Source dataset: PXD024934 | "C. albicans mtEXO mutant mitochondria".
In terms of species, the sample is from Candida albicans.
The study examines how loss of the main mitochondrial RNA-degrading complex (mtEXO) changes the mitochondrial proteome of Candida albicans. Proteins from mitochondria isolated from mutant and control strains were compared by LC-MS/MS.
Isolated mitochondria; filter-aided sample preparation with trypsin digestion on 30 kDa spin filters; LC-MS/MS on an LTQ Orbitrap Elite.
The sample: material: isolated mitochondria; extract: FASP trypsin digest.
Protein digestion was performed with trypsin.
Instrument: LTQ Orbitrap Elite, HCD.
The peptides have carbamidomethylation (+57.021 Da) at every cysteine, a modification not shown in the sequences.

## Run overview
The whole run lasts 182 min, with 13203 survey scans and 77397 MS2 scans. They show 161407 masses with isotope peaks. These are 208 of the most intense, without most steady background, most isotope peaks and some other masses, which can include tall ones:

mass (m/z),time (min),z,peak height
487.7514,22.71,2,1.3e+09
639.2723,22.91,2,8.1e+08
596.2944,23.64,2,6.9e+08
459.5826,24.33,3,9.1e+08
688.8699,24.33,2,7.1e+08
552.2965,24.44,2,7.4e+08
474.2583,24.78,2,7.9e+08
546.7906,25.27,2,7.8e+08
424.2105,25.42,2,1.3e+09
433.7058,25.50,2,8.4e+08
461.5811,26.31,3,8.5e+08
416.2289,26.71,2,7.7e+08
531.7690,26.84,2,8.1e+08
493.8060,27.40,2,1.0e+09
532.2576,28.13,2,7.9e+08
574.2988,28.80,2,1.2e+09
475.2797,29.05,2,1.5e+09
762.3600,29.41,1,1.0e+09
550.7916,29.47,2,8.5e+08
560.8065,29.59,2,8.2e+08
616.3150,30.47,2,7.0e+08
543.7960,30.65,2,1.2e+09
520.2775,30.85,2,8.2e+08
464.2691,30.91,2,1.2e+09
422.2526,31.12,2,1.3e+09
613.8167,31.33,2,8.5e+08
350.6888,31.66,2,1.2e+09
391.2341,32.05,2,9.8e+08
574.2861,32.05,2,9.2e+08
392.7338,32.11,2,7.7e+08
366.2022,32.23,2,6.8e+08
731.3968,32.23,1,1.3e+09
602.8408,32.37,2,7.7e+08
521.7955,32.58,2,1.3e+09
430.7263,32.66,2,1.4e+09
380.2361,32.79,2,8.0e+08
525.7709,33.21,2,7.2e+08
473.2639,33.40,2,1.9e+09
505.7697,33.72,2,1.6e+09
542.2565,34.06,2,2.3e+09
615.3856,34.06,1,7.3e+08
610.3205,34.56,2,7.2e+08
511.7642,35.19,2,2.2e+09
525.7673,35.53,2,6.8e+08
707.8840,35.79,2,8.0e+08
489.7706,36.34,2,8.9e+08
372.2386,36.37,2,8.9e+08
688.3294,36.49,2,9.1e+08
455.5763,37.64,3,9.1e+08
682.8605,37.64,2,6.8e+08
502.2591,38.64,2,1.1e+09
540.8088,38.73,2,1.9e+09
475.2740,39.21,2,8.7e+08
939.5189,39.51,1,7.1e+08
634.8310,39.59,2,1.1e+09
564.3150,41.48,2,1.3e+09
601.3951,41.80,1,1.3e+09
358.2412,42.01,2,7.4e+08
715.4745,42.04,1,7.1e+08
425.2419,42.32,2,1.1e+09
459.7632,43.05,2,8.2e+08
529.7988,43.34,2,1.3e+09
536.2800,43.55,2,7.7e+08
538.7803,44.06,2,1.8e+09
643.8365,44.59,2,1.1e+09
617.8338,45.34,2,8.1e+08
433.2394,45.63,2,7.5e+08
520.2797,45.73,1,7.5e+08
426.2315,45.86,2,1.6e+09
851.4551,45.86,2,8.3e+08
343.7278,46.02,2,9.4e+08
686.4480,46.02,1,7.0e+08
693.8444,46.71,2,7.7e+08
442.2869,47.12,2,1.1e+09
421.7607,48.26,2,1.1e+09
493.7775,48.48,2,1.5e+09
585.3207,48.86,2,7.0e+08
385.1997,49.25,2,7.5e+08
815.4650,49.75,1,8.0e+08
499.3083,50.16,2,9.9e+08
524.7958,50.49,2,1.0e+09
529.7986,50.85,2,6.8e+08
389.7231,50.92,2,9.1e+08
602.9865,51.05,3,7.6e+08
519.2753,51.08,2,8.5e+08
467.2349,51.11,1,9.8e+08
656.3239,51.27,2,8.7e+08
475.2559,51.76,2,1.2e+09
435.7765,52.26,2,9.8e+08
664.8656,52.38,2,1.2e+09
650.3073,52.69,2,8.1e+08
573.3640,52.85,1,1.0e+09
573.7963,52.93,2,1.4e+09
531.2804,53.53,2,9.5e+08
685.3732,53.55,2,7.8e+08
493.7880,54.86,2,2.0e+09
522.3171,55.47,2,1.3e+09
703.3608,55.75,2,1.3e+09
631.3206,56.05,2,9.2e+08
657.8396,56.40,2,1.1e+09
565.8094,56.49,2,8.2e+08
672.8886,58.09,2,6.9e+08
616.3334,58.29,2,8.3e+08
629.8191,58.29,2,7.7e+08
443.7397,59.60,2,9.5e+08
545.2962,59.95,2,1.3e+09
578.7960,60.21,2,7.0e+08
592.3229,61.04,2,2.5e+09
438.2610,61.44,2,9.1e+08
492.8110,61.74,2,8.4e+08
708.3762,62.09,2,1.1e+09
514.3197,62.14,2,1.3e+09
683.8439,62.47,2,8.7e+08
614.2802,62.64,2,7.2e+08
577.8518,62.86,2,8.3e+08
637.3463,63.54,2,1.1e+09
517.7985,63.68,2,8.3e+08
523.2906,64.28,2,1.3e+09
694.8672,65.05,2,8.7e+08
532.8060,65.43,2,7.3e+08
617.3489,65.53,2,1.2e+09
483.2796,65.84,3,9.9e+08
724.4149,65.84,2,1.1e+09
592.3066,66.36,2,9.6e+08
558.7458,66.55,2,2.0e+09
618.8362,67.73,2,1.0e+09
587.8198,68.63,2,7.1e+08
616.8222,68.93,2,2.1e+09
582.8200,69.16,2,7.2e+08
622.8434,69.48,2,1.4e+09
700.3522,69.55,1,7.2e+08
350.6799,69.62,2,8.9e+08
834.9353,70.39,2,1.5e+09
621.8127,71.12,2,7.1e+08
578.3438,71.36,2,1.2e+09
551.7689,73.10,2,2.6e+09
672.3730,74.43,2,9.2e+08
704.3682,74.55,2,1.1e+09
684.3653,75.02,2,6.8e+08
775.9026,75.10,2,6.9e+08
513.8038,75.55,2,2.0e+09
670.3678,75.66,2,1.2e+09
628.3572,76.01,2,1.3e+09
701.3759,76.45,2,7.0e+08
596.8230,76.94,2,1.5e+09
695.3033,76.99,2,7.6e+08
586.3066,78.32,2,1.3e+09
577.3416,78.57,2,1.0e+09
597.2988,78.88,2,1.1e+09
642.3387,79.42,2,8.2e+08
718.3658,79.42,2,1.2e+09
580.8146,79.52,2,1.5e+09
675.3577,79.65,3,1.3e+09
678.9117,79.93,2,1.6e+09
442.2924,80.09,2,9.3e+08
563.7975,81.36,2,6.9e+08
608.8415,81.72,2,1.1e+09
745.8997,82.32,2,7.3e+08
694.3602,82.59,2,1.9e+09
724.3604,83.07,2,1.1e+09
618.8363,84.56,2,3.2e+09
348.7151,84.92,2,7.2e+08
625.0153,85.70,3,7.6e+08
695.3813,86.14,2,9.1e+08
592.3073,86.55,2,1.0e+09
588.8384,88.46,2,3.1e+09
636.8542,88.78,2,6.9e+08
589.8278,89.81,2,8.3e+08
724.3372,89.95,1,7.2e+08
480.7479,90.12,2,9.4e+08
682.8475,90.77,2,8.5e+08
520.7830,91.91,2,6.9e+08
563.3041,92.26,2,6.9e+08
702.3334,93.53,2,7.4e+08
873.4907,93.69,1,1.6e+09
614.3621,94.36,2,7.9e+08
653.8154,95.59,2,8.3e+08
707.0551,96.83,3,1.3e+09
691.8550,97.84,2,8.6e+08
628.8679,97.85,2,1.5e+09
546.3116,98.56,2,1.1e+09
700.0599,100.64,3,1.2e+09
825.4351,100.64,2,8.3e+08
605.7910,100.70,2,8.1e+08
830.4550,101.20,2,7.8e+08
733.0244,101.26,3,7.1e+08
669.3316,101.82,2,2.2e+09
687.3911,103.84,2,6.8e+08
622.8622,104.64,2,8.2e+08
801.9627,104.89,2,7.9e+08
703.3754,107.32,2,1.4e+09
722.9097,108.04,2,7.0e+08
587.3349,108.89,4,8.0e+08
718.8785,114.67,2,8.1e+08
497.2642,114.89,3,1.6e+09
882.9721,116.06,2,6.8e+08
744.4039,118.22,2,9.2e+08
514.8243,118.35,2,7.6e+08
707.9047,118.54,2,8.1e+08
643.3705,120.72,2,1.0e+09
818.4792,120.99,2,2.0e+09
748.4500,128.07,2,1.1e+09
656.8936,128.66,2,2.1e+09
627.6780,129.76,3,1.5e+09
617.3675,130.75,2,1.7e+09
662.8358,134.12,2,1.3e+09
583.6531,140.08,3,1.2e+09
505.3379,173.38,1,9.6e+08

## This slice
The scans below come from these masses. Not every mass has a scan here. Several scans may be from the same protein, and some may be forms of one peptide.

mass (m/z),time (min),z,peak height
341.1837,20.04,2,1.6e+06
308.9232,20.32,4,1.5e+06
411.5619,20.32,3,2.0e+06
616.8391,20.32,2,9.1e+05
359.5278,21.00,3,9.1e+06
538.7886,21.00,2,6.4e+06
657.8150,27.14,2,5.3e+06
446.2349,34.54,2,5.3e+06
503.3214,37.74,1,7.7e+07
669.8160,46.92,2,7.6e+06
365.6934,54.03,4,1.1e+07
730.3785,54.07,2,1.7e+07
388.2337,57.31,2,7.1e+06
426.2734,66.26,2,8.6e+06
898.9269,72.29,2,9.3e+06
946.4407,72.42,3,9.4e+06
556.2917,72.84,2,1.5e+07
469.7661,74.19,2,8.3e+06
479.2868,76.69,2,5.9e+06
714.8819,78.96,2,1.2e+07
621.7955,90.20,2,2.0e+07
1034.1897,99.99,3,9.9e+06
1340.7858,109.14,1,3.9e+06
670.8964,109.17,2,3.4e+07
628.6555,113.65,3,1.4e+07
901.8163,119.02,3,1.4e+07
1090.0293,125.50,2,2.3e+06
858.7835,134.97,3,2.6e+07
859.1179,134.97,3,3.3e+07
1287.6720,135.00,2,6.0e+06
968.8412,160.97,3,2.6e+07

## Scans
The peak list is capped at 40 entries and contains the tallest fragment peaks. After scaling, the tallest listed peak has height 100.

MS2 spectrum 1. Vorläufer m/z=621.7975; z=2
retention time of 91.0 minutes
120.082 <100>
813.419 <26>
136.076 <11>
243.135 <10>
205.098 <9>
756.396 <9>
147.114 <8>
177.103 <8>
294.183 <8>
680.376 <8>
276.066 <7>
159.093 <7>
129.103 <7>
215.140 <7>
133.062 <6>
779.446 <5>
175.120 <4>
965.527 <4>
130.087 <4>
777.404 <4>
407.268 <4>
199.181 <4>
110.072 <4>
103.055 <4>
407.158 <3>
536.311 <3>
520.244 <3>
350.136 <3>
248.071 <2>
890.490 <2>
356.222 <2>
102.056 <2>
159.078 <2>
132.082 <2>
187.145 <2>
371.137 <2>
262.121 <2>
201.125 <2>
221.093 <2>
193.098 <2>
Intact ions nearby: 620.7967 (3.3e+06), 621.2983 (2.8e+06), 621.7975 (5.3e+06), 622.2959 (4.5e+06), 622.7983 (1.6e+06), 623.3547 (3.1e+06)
Possible peptides: {"DCWVTLYQR picked at isotope +2": "75%", "none of these": "25%"}
From: Ceramide very long chain fatty acid hydroxylase (SCS7, Q5A668), if the peptide is right
Interpreted peaks: imm. Y at 136.076, imm. W at 159.093, y1 at 175.120, a2 at 248.071, b2 at 276.066, y5 at 680.376, y6 at 779.446, y7 at 965.527

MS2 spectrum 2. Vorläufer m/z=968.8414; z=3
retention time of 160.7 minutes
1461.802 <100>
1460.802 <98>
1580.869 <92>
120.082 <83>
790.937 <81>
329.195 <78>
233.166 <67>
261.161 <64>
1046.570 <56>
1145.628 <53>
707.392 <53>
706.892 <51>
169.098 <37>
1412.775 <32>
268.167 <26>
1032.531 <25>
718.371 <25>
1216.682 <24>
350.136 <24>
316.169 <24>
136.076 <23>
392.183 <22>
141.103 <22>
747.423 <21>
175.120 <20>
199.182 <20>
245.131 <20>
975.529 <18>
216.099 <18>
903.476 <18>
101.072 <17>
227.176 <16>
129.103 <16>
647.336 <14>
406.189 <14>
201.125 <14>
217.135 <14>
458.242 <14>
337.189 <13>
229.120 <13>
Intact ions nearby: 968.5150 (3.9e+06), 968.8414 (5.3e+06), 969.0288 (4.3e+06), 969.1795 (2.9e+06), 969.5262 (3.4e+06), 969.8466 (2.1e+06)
Possible peptides: no reliable match

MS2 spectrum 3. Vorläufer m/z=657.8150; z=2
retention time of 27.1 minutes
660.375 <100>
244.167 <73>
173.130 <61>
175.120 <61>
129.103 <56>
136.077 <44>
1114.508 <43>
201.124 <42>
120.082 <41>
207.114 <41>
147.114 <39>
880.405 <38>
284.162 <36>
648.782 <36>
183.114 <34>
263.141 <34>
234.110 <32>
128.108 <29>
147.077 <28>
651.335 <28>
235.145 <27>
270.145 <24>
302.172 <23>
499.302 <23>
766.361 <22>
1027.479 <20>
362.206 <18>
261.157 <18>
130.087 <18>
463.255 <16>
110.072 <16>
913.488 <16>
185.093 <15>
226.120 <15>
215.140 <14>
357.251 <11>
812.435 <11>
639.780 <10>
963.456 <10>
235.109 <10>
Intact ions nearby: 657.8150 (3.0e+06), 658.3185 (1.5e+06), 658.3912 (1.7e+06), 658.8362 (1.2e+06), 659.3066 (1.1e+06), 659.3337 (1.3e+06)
Possible peptides: {"VTSFNDSTTTNK": "99%"}
From: MHD domain-containing protein (CAALFM_C600430CA, Q59RK0)
Interpreted peaks: imm. F at 120.082, y1-H2O at 129.103, y1-NH3 at 130.087, y1 at 147.114, a2 at 173.130, b2-H2O at 183.114, b2 at 201.124, y2 at 261.157, b3-H2O at 270.145, y3 at 362.206, y4 at 463.255, y6 at 651.335, y7 at 766.361, y8 at 880.405, y9 at 1027.479, y10 at 1114.508

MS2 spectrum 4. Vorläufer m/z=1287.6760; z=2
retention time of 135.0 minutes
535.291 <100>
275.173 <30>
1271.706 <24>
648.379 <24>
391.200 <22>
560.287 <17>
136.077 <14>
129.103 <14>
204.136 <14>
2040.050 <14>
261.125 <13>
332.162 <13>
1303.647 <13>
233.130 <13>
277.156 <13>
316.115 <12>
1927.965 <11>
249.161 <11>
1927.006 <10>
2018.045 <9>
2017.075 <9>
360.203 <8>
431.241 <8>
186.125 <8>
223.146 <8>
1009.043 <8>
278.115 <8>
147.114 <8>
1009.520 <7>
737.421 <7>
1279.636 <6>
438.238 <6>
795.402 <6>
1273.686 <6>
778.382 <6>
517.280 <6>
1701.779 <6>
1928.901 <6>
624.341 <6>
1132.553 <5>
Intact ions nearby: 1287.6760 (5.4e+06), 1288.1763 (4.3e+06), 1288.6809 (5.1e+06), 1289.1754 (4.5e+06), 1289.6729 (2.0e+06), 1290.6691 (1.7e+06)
Possible peptides: {"IYNVTGFLEEHPGGGEIILPYAGK": "90%"}
From: Ceramide very long chain fatty acid hydroxylase (SCS7, Q5A668)
Interpreted peaks: y1-H2O at 129.103, imm. Y at 136.077, y1 at 147.114, y2-H2O at 186.125, y2 at 204.136, int. PY-CO at 233.130, a2 at 249.161, int. PY at 261.125, y3 at 275.173, b2 at 277.156, int. YN at 278.115, int. PYA at 332.162, b3 at 391.200, y4 at 438.238, y5 at 535.291, y6 at 648.379, b7-NH3 at 778.382, b7 at 795.402, y13 at 1271.706, b11 at 1303.647, y18 at 1927.006, b19 at 2040.050

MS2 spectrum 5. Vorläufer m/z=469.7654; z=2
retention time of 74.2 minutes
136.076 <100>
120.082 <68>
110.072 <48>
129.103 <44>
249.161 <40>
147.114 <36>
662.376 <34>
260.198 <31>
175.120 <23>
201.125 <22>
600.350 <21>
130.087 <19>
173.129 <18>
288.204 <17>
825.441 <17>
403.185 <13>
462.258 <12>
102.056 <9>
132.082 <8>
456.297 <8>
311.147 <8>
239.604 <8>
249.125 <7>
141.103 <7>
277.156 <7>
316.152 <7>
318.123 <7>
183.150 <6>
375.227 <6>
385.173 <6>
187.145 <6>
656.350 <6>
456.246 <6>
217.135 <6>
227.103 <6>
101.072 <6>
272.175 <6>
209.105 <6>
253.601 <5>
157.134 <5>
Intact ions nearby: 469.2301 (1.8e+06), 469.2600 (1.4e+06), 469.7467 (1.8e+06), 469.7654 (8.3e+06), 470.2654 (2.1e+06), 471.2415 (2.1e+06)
Possible peptides: {"IYSLSDLK": "99%"}
From: Phosphatase (CAALFM_C400580WA, A0A1D8PL33)
Interpreted peaks: y1-H2O at 129.103, y1-NH3 at 130.087, imm. Y at 136.076, y1 at 147.114, int. SL-CO at 173.129, int. SL at 201.125, a2 at 249.161, y2 at 260.198, b2 at 277.156, int. LSD at 316.152, y3 at 375.227, int. SLSD at 403.185, y4 at 462.258, y6 at 662.376, y7 at 825.441

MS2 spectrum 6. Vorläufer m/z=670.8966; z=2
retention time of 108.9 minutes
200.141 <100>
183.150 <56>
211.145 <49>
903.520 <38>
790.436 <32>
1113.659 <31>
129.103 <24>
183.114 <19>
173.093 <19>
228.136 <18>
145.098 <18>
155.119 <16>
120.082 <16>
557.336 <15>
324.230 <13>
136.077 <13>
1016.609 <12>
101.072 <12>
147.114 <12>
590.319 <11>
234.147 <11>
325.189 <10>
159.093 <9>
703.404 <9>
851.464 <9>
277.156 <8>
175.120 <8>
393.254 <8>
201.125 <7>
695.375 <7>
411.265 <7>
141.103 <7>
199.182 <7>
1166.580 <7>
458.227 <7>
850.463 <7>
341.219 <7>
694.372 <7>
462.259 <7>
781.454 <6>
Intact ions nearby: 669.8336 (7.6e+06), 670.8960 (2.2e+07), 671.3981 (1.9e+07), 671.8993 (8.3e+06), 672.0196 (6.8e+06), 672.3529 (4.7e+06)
Possible peptides: {"NLPLLSIQEVSK": "99%"}
From: Ceramide very long chain fatty acid hydroxylase (SCS7, Q5A668)
Interpreted peaks: imm. Q at 101.072, y1-H2O at 129.103, y1 at 147.114, int. LS-H2O at 183.114, int. LP-CO at 183.150, a2 at 200.141, int. LS at 201.125, int. LP at 211.145, b2 at 228.136, y2 at 234.147, int. LPL at 324.230, b3 at 325.189, int. PLLS at 411.265, int. SIQE at 458.227, y4 at 462.259, y10^2 at 557.336, y5 at 590.319, y6 at 703.404, y7 at 790.436, y8 at 903.520, y9 at 1016.609, y10 at 1113.659

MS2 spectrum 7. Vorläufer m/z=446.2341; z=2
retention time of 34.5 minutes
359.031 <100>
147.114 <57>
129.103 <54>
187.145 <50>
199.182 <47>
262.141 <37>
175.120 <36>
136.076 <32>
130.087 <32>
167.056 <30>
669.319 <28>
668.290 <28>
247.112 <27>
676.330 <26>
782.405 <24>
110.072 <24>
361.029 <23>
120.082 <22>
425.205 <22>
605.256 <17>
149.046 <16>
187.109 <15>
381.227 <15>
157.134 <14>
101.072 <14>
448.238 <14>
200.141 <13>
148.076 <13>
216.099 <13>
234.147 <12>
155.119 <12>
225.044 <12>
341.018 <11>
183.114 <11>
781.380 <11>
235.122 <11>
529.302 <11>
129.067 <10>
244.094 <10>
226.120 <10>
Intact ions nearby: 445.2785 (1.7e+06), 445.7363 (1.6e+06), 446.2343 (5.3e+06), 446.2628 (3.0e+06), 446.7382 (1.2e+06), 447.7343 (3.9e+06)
Possible peptides: {"TNFPVEGK": "45%", "KANETNSK": "5%", "none of these": "50%"}
The evidence is split between these peptides.
From: 3-ketodihydrosphingosine reductase TSC10 (KSR1, Q59RQ2), if the peptide is right
Interpreted peaks, assuming the first: imm. F at 120.082, y1-H2O at 129.103, y1-NH3 at 130.087, y1 at 147.114, y2-NH3 at 187.109, b2 at 216.099, y5 at 529.302

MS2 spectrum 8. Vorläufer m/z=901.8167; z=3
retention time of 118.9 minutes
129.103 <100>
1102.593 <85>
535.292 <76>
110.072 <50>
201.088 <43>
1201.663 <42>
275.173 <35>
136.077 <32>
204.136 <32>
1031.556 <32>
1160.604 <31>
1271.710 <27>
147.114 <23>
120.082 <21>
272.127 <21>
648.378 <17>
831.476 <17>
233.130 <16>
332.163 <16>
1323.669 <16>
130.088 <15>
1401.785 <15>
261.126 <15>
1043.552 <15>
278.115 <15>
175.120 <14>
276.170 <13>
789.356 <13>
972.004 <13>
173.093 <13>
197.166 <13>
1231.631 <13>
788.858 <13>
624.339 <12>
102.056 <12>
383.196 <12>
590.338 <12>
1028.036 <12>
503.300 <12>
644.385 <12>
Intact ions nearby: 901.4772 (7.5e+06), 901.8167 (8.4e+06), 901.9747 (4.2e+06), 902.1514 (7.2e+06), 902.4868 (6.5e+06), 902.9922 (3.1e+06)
Possible peptides: {"KIYNVTGFLEEHPGGGEIILPYAGK picked at isotope +1": "90%"}
From: Ceramide very long chain fatty acid hydroxylase (SCS7, Q5A668)
Interpreted peaks: imm. E at 102.056, imm. H at 110.072, imm. F at 120.082, y1-H2O at 129.103, y1-NH3 at 130.088, imm. Y at 136.077, y1 at 147.114, y2 at 204.136, y3 at 275.173, int. PYA at 332.163, y5 at 535.292, y6 at 648.378, b19^2 at 1028.036, y13 at 1271.710

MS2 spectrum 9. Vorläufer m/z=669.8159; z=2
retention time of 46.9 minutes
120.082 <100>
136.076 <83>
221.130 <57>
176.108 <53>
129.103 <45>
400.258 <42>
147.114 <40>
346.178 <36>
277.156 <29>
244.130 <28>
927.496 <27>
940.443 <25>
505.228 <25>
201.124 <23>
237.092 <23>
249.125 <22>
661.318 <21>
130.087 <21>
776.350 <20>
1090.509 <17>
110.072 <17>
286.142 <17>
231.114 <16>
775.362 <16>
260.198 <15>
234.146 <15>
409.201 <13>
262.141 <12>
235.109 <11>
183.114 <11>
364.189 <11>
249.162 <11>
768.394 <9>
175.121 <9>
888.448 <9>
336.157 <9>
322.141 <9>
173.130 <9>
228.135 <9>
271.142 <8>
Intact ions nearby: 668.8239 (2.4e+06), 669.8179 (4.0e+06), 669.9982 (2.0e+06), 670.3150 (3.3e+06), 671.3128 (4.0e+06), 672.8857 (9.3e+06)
Possible peptides: {"FTSDLNGVNEDK": "99%"}
From: Uncharacterized protein (CAALFM_C502590CA, A0A1D8PNG7)
Interpreted peaks: imm. F at 120.082, y1-H2O at 129.103, y1-NH3 at 130.087, y1 at 147.114, a2 at 221.130, int. LN at 228.135, b2-H2O at 231.114, y2-H2O at 244.130, b2 at 249.125, y2 at 262.141, int. NGV at 271.142, b3 at 336.157, y4 at 505.228, y6 at 661.318, y7 at 775.362, y8 at 888.448, y10 at 1090.509

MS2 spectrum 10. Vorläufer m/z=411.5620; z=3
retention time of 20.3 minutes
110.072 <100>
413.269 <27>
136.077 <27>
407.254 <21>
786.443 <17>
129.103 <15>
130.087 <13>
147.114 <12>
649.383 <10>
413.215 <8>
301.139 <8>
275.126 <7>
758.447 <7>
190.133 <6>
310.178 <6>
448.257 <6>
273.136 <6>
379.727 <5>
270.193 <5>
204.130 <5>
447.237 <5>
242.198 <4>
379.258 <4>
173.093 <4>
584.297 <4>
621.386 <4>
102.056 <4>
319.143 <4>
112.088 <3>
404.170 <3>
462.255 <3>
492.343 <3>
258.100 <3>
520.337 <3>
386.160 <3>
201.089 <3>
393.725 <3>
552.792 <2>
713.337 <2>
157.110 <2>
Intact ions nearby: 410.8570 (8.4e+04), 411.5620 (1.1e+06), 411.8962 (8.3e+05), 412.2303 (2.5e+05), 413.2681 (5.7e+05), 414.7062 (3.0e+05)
Possible peptides: {"RLHLEHHYK": "99%"}
From: Ceramide very long chain fatty acid hydroxylase (SCS7, Q5A668)
Interpreted peaks: imm. E at 102.056, imm. H at 110.072, imm. R-NH3 at 112.088, y1-H2O at 129.103, y1-NH3 at 130.087, imm. Y at 136.077, y1 at 147.114, b3^2 at 204.130, a2 at 242.198, b2 at 270.193, int. HH at 275.126, y2 at 310.178, a3 at 379.258, int. EHH-H2O at 386.160, b6^2 at 393.725, int. EHH at 404.170, b3 at 407.254, y3 at 447.237, b7^2 at 462.255, a4 at 492.343, b4 at 520.337, y4 at 584.297, a5 at 621.386, b5 at 649.383, y5 at 713.337, a6 at 758.447, b6 at 786.443

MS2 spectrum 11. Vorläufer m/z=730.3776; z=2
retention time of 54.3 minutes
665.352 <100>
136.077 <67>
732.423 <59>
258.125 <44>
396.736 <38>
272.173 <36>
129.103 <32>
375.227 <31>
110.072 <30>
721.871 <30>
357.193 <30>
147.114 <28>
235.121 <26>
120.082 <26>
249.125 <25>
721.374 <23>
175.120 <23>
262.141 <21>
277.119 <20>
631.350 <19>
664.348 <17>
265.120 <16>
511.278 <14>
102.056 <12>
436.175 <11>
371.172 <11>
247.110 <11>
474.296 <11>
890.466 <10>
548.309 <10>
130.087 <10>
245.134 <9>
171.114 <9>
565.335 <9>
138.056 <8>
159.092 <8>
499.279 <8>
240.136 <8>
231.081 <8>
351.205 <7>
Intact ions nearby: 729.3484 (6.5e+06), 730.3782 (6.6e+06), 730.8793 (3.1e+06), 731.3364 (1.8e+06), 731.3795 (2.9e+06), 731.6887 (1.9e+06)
Possible peptides: {"EFYLDQVHRPR": "99%"}
From: Ceramide very long chain fatty acid hydroxylase (SCS7, Q5A668)
Interpreted peaks: a1 at 102.056, imm. H at 110.072, imm. F at 120.082, imm. Y at 136.077, y1 at 175.120, a2 at 249.125, y2 at 272.173, b2 at 277.119, y6^2 at 396.736, y4-NH3 at 548.309, y4 at 565.335, parent-H2O^2 at 721.374, parent-NH3^2 at 721.871, y7-NH3 at 890.466

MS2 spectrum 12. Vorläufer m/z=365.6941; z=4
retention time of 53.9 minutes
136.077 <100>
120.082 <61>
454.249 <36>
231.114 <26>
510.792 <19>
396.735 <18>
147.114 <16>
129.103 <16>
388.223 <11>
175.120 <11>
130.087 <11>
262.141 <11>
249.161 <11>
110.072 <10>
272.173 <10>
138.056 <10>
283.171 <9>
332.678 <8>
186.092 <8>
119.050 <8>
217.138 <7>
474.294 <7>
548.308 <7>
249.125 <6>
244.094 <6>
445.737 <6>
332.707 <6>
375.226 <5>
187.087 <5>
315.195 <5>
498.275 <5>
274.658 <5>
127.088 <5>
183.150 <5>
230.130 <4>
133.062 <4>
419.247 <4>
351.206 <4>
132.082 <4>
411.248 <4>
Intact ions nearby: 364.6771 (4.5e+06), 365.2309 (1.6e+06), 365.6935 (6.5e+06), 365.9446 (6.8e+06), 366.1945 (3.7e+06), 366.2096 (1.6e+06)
The same neutral mass as scan 11, at another charge and at about the same time. Recurring here: scan 11's y1, y2 and y6^2.
Possible peptides: {"EFYLDQVHRPR": "99%"}
From: Ceramide very long chain fatty acid hydroxylase (SCS7, Q5A668)
Interpreted peaks: imm. H at 110.072, imm. F at 120.082, imm. Y at 136.077, y1 at 175.120, int. DQ at 244.094, a2 at 249.125, y2 at 272.173, y4-NH3^2 at 274.658, y4^2 at 283.171, y5^2 at 332.707, y6-NH3^2 at 388.223, y6^2 at 396.735, y3-NH3 at 411.248, y7-NH3^2 at 445.737, y7^2 at 454.249, y8^2 at 510.792, y4-NH3 at 548.308

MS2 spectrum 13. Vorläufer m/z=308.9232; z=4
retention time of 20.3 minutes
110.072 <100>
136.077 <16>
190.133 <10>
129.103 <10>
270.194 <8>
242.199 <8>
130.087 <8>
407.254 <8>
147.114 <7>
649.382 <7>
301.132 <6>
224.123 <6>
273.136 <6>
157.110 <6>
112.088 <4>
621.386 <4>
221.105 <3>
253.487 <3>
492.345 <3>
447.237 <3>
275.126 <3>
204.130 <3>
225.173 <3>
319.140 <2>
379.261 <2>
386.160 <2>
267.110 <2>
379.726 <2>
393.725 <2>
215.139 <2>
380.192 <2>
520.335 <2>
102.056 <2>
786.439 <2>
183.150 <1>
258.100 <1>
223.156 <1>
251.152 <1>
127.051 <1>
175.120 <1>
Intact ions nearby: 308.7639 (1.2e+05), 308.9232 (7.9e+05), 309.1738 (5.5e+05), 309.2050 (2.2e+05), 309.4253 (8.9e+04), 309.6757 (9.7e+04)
Same neutral mass as scan 10, in a different charge state and at about the same time. Recurring here: scan 10's b3, b3^2, b4, b5, b6, b6^2, y1 and y3.
Possible peptides: {"RLHLEHHYK": "99%"}
From: Ceramide very long chain fatty acid hydroxylase (SCS7, Q5A668)
Interpreted peaks: imm. E at 102.056, imm. H at 110.072, imm. R-NH3 at 112.088, y1-H2O at 129.103, y1-NH3 at 130.087, imm. Y at 136.077, y1 at 147.114, b3^2 at 204.130, int. LH-CO at 223.156, y3^2 at 224.123, a2 at 242.199, int. LH at 251.152, int. EH at 267.110, b2 at 270.194, int. HY-CO at 273.136, int. HH at 275.126, int. HY at 301.132, a3 at 379.261, b6^2 at 393.725, b3 at 407.254, y3 at 447.237, a4 at 492.345, b4 at 520.335, a5 at 621.386, b5 at 649.382, b6 at 786.439

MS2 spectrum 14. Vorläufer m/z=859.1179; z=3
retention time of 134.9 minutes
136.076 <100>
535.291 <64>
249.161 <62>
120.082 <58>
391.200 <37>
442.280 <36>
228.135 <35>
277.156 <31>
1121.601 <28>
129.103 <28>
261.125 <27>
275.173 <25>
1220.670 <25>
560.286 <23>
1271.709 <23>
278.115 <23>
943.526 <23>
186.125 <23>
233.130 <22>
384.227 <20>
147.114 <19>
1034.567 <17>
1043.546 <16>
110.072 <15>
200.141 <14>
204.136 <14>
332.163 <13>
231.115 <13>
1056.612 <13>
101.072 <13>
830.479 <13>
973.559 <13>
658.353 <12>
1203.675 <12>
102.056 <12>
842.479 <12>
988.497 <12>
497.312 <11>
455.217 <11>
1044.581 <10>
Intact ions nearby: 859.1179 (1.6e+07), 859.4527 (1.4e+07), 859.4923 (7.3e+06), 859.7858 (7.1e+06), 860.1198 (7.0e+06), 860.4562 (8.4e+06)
Possible peptides: {"IYNVTGFLEEHPGGGEIILPYAGK picked at isotope +1": "90%"}
From: Ceramide very long chain fatty acid hydroxylase (SCS7, Q5A668)
Interpreted peaks: imm. E at 102.056, imm. H at 110.072, imm. F at 120.082, y1-H2O at 129.103, imm. Y at 136.076, y1 at 147.114, y2-H2O at 186.125, y2 at 204.136, int. PY-CO at 233.130, a2 at 249.161, int. PY at 261.125, y3 at 275.173, b2 at 277.156, int. YN at 278.115, int. PYA at 332.163, b3 at 391.200, y5 at 535.291, y13 at 1271.709

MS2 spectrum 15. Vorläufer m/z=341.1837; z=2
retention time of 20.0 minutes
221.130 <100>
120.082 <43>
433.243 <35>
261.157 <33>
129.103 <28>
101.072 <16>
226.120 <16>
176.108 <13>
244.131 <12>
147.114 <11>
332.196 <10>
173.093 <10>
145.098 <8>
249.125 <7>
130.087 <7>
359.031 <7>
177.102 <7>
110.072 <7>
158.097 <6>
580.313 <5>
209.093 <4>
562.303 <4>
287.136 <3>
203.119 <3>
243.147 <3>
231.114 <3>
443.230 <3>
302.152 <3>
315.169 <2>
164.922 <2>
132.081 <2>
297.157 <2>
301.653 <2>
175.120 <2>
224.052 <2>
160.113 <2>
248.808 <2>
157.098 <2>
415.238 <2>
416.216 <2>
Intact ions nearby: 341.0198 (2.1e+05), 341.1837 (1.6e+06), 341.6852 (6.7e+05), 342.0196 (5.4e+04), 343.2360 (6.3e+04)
Possible peptides: not identified

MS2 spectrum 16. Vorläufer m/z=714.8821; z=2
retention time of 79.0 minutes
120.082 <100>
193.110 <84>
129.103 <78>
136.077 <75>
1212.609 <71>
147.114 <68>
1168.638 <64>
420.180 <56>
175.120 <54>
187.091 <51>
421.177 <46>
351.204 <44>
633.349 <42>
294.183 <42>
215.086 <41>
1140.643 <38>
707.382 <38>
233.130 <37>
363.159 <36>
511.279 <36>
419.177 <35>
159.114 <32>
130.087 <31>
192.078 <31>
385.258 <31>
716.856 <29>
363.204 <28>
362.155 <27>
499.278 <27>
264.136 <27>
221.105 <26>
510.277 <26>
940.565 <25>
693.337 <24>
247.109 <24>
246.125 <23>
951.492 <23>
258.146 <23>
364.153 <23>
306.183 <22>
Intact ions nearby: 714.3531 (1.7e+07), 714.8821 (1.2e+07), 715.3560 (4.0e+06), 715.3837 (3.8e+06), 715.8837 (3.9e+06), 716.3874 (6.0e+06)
Possible peptides: {"YPPVEIQAQLDR": "65%", "none of these": "35%"}
From: Uncharacterized protein (CAALFM_C502590CA, A0A1D8PNG7), if the peptide is right
Interpreted peaks: imm. Y at 136.077, y1 at 175.120, a2 at 233.130, y11^2 at 633.349, y10 at 1168.638

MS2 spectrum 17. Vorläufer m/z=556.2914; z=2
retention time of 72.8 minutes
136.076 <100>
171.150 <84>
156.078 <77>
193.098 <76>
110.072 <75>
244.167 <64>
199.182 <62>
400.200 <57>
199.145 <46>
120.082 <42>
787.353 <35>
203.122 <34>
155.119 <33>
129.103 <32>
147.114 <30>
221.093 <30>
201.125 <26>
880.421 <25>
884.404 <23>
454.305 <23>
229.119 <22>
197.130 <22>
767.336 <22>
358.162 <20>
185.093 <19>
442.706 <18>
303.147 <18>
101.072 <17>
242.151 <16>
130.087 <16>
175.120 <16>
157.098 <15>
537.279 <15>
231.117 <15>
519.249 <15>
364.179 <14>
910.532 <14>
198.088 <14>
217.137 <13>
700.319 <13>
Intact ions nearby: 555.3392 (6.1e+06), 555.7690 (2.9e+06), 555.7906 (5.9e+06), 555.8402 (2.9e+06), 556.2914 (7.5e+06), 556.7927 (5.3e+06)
Possible peptides: {"LIPSMYQMK picked at isotope +1": "85%", "none of these": "15%"}
From: Uncharacterized protein (CAALFM_C502590CA, A0A1D8PNG7)
Interpreted peaks: imm. Q at 101.072, y1-H2O at 129.103, y1-NH3 at 130.087, imm. Y at 136.076, y1 at 147.114, a2 at 199.182, y7^2 at 442.706, y5 at 700.319, y6 at 787.353, y7 at 884.404

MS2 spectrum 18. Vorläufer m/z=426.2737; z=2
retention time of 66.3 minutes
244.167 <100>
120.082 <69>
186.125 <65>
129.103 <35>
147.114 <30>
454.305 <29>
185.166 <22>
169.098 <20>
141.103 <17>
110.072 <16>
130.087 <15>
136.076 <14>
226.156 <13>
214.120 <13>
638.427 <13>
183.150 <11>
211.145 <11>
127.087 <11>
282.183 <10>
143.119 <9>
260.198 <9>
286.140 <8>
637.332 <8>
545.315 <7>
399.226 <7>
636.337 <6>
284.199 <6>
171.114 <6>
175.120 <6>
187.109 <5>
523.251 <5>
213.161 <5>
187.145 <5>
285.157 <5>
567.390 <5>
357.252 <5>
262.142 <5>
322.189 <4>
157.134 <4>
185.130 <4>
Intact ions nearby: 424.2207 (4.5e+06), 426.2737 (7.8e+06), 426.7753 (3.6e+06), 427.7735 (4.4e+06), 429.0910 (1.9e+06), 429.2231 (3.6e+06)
Possible peptides: {"NVAIPLPK": "99%"}
From: Uncharacterized protein (CAALFM_C502590CA, A0A1D8PNG7)
Interpreted peaks: y1-H2O at 129.103, y1-NH3 at 130.087, int. VA-CO at 143.119, y1 at 147.114, int. AI-CO at 157.134, int. VA at 171.114, int. IP-CO at 183.150, int. AI at 185.130, a2 at 186.125, int. IP at 211.145, b2 at 214.120, y2-H2O at 226.156, y2 at 244.167, int. AIP at 282.183, y5^2 at 284.199, b3 at 285.157, y3 at 357.252, y4 at 454.305, y5 at 567.390, y6 at 638.427

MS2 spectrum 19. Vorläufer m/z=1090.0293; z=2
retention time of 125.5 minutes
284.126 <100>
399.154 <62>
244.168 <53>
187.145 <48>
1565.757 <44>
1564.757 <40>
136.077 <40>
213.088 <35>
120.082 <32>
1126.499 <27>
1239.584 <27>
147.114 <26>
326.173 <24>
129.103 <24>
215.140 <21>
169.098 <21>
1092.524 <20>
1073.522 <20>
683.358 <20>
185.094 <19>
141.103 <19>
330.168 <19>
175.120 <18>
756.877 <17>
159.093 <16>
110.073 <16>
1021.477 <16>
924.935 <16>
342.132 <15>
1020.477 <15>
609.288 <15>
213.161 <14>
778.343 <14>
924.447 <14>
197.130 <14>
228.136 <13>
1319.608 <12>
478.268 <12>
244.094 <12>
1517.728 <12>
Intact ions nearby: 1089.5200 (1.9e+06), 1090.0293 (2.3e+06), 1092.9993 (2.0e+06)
Possible peptides: {"TIDPADPDILFCCAGSSIPK picked at isotope +2": "90%"}
From: 3-ketodihydrosphingosine reductase TSC10 (KSR1, Q59RQ2)
Interpreted peaks: imm. F at 120.082, y1-H2O at 129.103, y1 at 147.114, a2 at 187.145, b2-H2O at 197.130, b2 at 215.140, y2 at 244.168, int. DPA at 284.126, int. IDP at 326.173, b3 at 330.168, int. DPAD at 399.154, int. PADPDI at 609.288, y17^2 at 924.447, y10 at 1126.499, y11 at 1239.584, y14 at 1564.757, y14 13C at 1565.757

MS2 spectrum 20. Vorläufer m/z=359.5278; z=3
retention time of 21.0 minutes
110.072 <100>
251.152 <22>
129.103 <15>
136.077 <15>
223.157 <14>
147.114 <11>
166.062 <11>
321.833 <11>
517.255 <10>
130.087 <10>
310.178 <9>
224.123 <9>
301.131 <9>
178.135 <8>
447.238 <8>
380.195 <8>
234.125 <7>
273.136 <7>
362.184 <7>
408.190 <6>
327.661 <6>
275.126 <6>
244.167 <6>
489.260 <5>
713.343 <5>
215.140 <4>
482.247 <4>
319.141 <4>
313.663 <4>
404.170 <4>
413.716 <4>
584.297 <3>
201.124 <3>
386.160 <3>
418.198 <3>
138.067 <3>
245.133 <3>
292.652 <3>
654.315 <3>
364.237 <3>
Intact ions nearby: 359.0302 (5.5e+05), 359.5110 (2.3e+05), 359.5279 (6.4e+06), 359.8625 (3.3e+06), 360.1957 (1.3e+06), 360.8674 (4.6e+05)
Relative to scan 13, the neutral mass is about 156.10 Da lighter. Shared peaks include that scan's y1, y3 and y3^2. Moved by the same mass: that scan's b3 to 251.152 (b2 here), b4 to 364.237 (b3 here).
Possible peptides: {"LHLEHHYK": "99%"}
From: Ceramide very long chain fatty acid hydroxylase (SCS7, Q5A668)
Interpreted peaks: imm. H at 110.072, y1-H2O at 129.103, y1-NH3 at 130.087, imm. Y at 136.077, y1 at 147.114, a2 at 223.157, y3^2 at 224.123, b2 at 251.152, int. HY-CO at 273.136, int. HH at 275.126, y4^2 at 292.652, int. HY at 301.131, y2 at 310.178, y7^3 at 321.833, int. HLE-H2O at 362.184, b3 at 364.237, int. HLE at 380.195, int. EHH-H2O at 386.160, int. EHH at 404.170, y6^2 at 413.716, y3 at 447.238, y7^2 at 482.247, int. HLEH at 517.255, y4 at 584.297, y5 at 713.343

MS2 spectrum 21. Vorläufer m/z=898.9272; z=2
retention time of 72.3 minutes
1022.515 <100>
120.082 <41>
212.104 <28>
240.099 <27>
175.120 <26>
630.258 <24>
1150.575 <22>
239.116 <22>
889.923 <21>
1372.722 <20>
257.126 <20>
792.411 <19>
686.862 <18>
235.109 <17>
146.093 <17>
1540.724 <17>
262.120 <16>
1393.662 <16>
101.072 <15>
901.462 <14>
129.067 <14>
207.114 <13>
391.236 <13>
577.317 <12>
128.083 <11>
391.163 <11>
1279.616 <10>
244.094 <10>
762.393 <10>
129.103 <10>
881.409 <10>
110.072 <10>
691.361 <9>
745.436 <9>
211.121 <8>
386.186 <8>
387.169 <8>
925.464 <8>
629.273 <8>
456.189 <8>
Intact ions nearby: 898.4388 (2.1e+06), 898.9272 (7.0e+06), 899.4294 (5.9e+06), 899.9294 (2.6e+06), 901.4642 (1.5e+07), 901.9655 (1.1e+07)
Possible peptides: {"QQFNEQPYANSMAIR": "99%"}
From: Uncharacterized protein (CAALFM_C502590CA, A0A1D8PNG7)
Interpreted peaks: a1 at 101.072, imm. F at 120.082, y1 at 175.120, int. YA-CO at 207.114, int. YA at 235.109, b2-H2O at 239.116, b2-NH3 at 240.099, int. NE at 244.094, b2 at 257.126, int. FN at 262.120, b3-H2O at 386.186, b3-NH3 at 387.169, int. FNE at 391.163, y5 at 577.317, b5-H2O at 629.273, b5-NH3 at 630.258, y6 at 691.361, y7 at 762.393, parent-H2O^2 at 889.923, y8 at 925.464, y9 at 1022.515, y10 at 1150.575, y11 at 1279.616, y12 at 1393.662, y13 at 1540.724

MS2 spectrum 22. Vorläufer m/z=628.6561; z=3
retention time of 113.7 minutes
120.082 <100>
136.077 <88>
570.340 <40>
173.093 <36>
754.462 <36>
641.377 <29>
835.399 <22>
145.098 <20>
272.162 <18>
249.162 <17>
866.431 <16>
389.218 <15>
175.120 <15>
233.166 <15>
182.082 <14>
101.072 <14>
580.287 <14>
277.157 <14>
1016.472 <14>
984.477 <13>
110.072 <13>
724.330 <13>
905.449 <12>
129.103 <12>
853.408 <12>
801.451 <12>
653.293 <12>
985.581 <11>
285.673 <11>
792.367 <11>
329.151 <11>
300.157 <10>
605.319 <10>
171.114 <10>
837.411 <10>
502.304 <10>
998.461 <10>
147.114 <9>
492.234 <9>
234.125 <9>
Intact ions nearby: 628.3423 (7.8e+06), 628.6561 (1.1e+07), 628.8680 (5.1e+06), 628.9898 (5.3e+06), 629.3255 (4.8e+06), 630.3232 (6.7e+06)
Possible peptides: {"LSNHQPDLINFLEESK": "90%"}
From: Uncharacterized protein (CAALFM_C502590CA, A0A1D8PNG7)
Interpreted peaks: imm. Q at 101.072, imm. H at 110.072, imm. F at 120.082, y1-H2O at 129.103, y1 at 147.114, y3-H2O^2 at 173.093, y4 at 492.234, b5 at 580.287, y5 at 605.319, b7 at 792.367, y7 at 866.431, b8 at 905.449
Likely co-fragmented peptide: HLETGDLSYILAPQGLR (3+), giving y1 at 175.120, y5 at 570.340, y6 at 641.377, b6 at 653.293, y7 at 754.462, b8 at 853.408, b9 at 1016.472

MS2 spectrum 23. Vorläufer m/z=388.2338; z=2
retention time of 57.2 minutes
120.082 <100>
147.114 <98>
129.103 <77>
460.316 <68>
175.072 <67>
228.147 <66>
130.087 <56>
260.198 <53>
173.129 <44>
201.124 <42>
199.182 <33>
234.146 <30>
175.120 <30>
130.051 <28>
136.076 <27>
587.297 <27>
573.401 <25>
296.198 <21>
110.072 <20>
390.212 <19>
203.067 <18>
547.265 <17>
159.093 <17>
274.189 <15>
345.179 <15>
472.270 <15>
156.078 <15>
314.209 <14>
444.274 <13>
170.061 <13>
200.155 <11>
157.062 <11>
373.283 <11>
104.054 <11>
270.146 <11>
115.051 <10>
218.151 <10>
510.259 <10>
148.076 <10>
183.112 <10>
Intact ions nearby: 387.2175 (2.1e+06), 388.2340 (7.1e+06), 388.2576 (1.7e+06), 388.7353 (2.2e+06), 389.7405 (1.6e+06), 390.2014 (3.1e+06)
Possible peptides: {"DSISLIK": "99%"}
From: Uncharacterized protein (CAALFM_C502590CA, A0A1D8PNG7)
Interpreted peaks: y1-H2O at 129.103, y1-NH3 at 130.087, y1 at 147.114, a2 at 175.072, b2 at 203.067, y2 at 260.198, int. ISL-H2O at 296.198, int. ISL at 314.209, y3 at 373.283, y4 at 460.316, y5 at 573.401

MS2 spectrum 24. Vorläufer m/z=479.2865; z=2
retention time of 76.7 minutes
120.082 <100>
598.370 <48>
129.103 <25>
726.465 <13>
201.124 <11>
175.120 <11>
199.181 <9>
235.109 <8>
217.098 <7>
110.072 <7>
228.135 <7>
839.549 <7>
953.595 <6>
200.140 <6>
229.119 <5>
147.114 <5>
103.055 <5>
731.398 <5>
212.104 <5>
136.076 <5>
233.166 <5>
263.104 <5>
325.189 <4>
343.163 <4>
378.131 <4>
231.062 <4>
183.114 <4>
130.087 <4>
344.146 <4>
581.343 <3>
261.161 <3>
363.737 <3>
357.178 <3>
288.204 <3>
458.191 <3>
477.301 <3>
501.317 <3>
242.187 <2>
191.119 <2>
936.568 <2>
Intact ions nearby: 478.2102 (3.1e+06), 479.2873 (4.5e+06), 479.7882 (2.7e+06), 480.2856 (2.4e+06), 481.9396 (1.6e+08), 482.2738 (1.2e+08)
Possible peptides: {"LIIDQLDK": "60%", "none of these": "40%"}
From: 3-ketodihydrosphingosine reductase TSC10 (KSR1, Q59RQ2), if the peptide is right
Interpreted peaks: y1-H2O at 129.103, y1-NH3 at 130.087, y1 at 147.114, a2 at 199.181, y6 at 731.398

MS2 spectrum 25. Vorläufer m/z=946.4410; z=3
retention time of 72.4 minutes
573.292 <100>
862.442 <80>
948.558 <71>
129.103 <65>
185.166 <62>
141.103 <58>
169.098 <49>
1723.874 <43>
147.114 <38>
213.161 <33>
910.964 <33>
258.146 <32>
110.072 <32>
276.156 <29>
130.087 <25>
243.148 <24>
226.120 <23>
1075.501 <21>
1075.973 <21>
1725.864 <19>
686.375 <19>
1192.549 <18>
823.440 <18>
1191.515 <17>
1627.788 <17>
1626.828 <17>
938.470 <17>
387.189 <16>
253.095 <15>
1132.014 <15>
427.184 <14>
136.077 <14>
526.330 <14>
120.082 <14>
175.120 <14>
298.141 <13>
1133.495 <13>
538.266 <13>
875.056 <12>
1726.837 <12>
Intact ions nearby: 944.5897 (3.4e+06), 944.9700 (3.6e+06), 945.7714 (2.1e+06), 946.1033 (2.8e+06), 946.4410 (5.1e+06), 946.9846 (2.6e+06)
Possible peptides: {"LVNKDDKDFDMYEFHDHLPAEEK picked at isotope +2": "95%"}
From: Ceramide very long chain fatty acid hydroxylase (SCS7, Q5A668)
Interpreted peaks: imm. H at 110.072, imm. F at 120.082, y1-H2O at 129.103, y1-NH3 at 130.087, imm. Y at 136.077, int. PA-CO at 141.103, y1 at 147.114, int. PA at 169.098, a2 at 185.166, b2 at 213.161, int. NK at 243.148, int. HD at 253.095, y2-H2O at 258.146, y2 at 276.156, int. PAE at 298.141, y3-H2O at 387.189, int. PAEE at 427.184, y5 at 573.292, y6 at 686.375, y7 at 823.440, y21^3 at 875.056, y8 at 938.470, y17^2 at 1075.973, b18^2 at 1132.014, y18^2 at 1133.495

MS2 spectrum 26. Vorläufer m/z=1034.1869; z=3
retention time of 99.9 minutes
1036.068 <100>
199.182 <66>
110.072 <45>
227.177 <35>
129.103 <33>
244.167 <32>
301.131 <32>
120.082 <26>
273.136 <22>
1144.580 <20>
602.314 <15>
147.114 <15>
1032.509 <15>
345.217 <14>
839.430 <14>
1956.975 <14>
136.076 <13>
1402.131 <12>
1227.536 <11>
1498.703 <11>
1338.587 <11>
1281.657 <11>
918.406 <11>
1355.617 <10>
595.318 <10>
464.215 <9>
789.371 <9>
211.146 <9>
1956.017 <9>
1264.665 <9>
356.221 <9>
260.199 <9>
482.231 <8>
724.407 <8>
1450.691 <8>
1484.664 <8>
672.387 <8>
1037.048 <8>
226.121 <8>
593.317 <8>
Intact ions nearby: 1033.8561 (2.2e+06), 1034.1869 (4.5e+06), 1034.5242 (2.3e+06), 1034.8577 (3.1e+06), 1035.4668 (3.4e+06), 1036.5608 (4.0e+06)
Possible peptides: {"LIESETDEKVPLFTTDTN[Deamidated]NIDEHLTPK": "30%", "LIESETDEKVPLFTTDTNNIDEHLTPK picked at isotope +1": "30%", "LIESETDEKVPLFTTDTNN[Deamidated]IDEHLTPK": "25%"}
Deamidation and a 13C precursor both add about 1 Da.
From: Uncharacterized protein (CAALFM_C502590CA, A0A1D8PNG7)
Interpreted peaks, assuming the first: imm. H at 110.072, imm. F at 120.082, y1-H2O at 129.103, y1 at 147.114, a2 at 199.182, int. PL at 211.146, b2 at 227.177, y2 at 244.167, y3 at 345.217, b3 at 356.221, y6 at 724.407, y7 at 839.430, b10 at 1144.580, y13 at 1498.703, y17 at 1956.975

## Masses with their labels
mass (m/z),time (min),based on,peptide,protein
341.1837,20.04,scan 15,not assigned,-
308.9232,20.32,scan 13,RLHLEHHYK,SCS7
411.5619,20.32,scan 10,RLHLEHHYK,SCS7
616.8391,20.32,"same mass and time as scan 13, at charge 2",RLHLEHHYK,SCS7
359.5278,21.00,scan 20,LHLEHHYK,SCS7
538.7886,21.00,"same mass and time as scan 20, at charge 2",LHLEHHYK,SCS7
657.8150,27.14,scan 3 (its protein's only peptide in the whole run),VTSFNDSTTTNK,MHD domain-containing protein (Q59RK0) (rests on one peptide)
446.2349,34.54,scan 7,TNFPVEGK (only a guess),"KSR1, if the peptide is right"
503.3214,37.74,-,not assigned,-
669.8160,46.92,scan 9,FTSDLNGVNEDK,Uncharacterized protein (A0A1D8PNG7)
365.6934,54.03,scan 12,EFYLDQVHRPR,SCS7
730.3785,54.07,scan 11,EFYLDQVHRPR,SCS7
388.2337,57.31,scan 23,DSISLIK,Uncharacterized protein (A0A1D8PNG7)
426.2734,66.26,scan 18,NVAIPLPK,Uncharacterized protein (A0A1D8PNG7)
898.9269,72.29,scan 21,QQFNEQPYANSMAIR,Uncharacterized protein (A0A1D8PNG7)
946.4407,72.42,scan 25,LVNKDDKDFDMYEFHDHLPAEEK picked at isotope +2,SCS7
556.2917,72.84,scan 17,LIPSMYQMK picked at isotope +1,Uncharacterized protein (A0A1D8PNG7)
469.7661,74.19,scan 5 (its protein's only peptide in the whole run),IYSLSDLK,Phosphatase (A0A1D8PL33) (rests on one peptide)
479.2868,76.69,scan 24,LIIDQLDK (uncertain),"KSR1, if the peptide is right"
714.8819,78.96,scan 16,YPPVEIQAQLDR (uncertain),"Uncharacterized protein (A0A1D8PNG7), if the peptide is right"
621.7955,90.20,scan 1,DCWVTLYQR picked at isotope +2 (uncertain),"SCS7, if the peptide is right"
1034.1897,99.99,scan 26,LIESETDEKVPLFTTDTN[Deamidated]NIDEHLTPK (uncertain),Uncharacterized protein (A0A1D8PNG7)
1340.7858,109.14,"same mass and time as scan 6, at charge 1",NLPLLSIQEVSK,SCS7
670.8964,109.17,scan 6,NLPLLSIQEVSK,SCS7
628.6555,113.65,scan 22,LSNHQPDLINFLEESK,Uncharacterized protein (A0A1D8PNG7)
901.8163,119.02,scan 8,KIYNVTGFLEEHPGGGEIILPYAGK picked at isotope +1,SCS7
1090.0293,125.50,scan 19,TIDPADPDILFCCAGSSIPK picked at isotope +2,KSR1
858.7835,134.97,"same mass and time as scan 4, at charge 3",IYNVTGFLEEHPGGGEIILPYAGK,SCS7
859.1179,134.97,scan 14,IYNVTGFLEEHPGGGEIILPYAGK picked at isotope +1,SCS7
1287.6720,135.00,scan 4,IYNVTGFLEEHPGGGEIILPYAGK,SCS7
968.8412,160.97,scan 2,not assigned,-

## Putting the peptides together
- Scans 4, 6, 8, 10, 11, 12, 13, 14, 20 and 25: 7 peptides of Ceramide very long chain fatty acid hydroxylase (SCS7, Q5A668). These scans cover residues 4-15, 30-54, 107-129, 164-174 and 341-349 of its 378 residues. Scan 1 may belong here too.
- Scans 9, 17, 18, 21, 22, 23 and 26: 7 peptides of Uncharacterized protein (CAALFM_C502590CA, A0A1D8PNG7). These scans cover residues 570-596, 610-621, 686-709, 759-766, 803-818 and 910-916 of its 918 residues. Scan 16 may belong here too.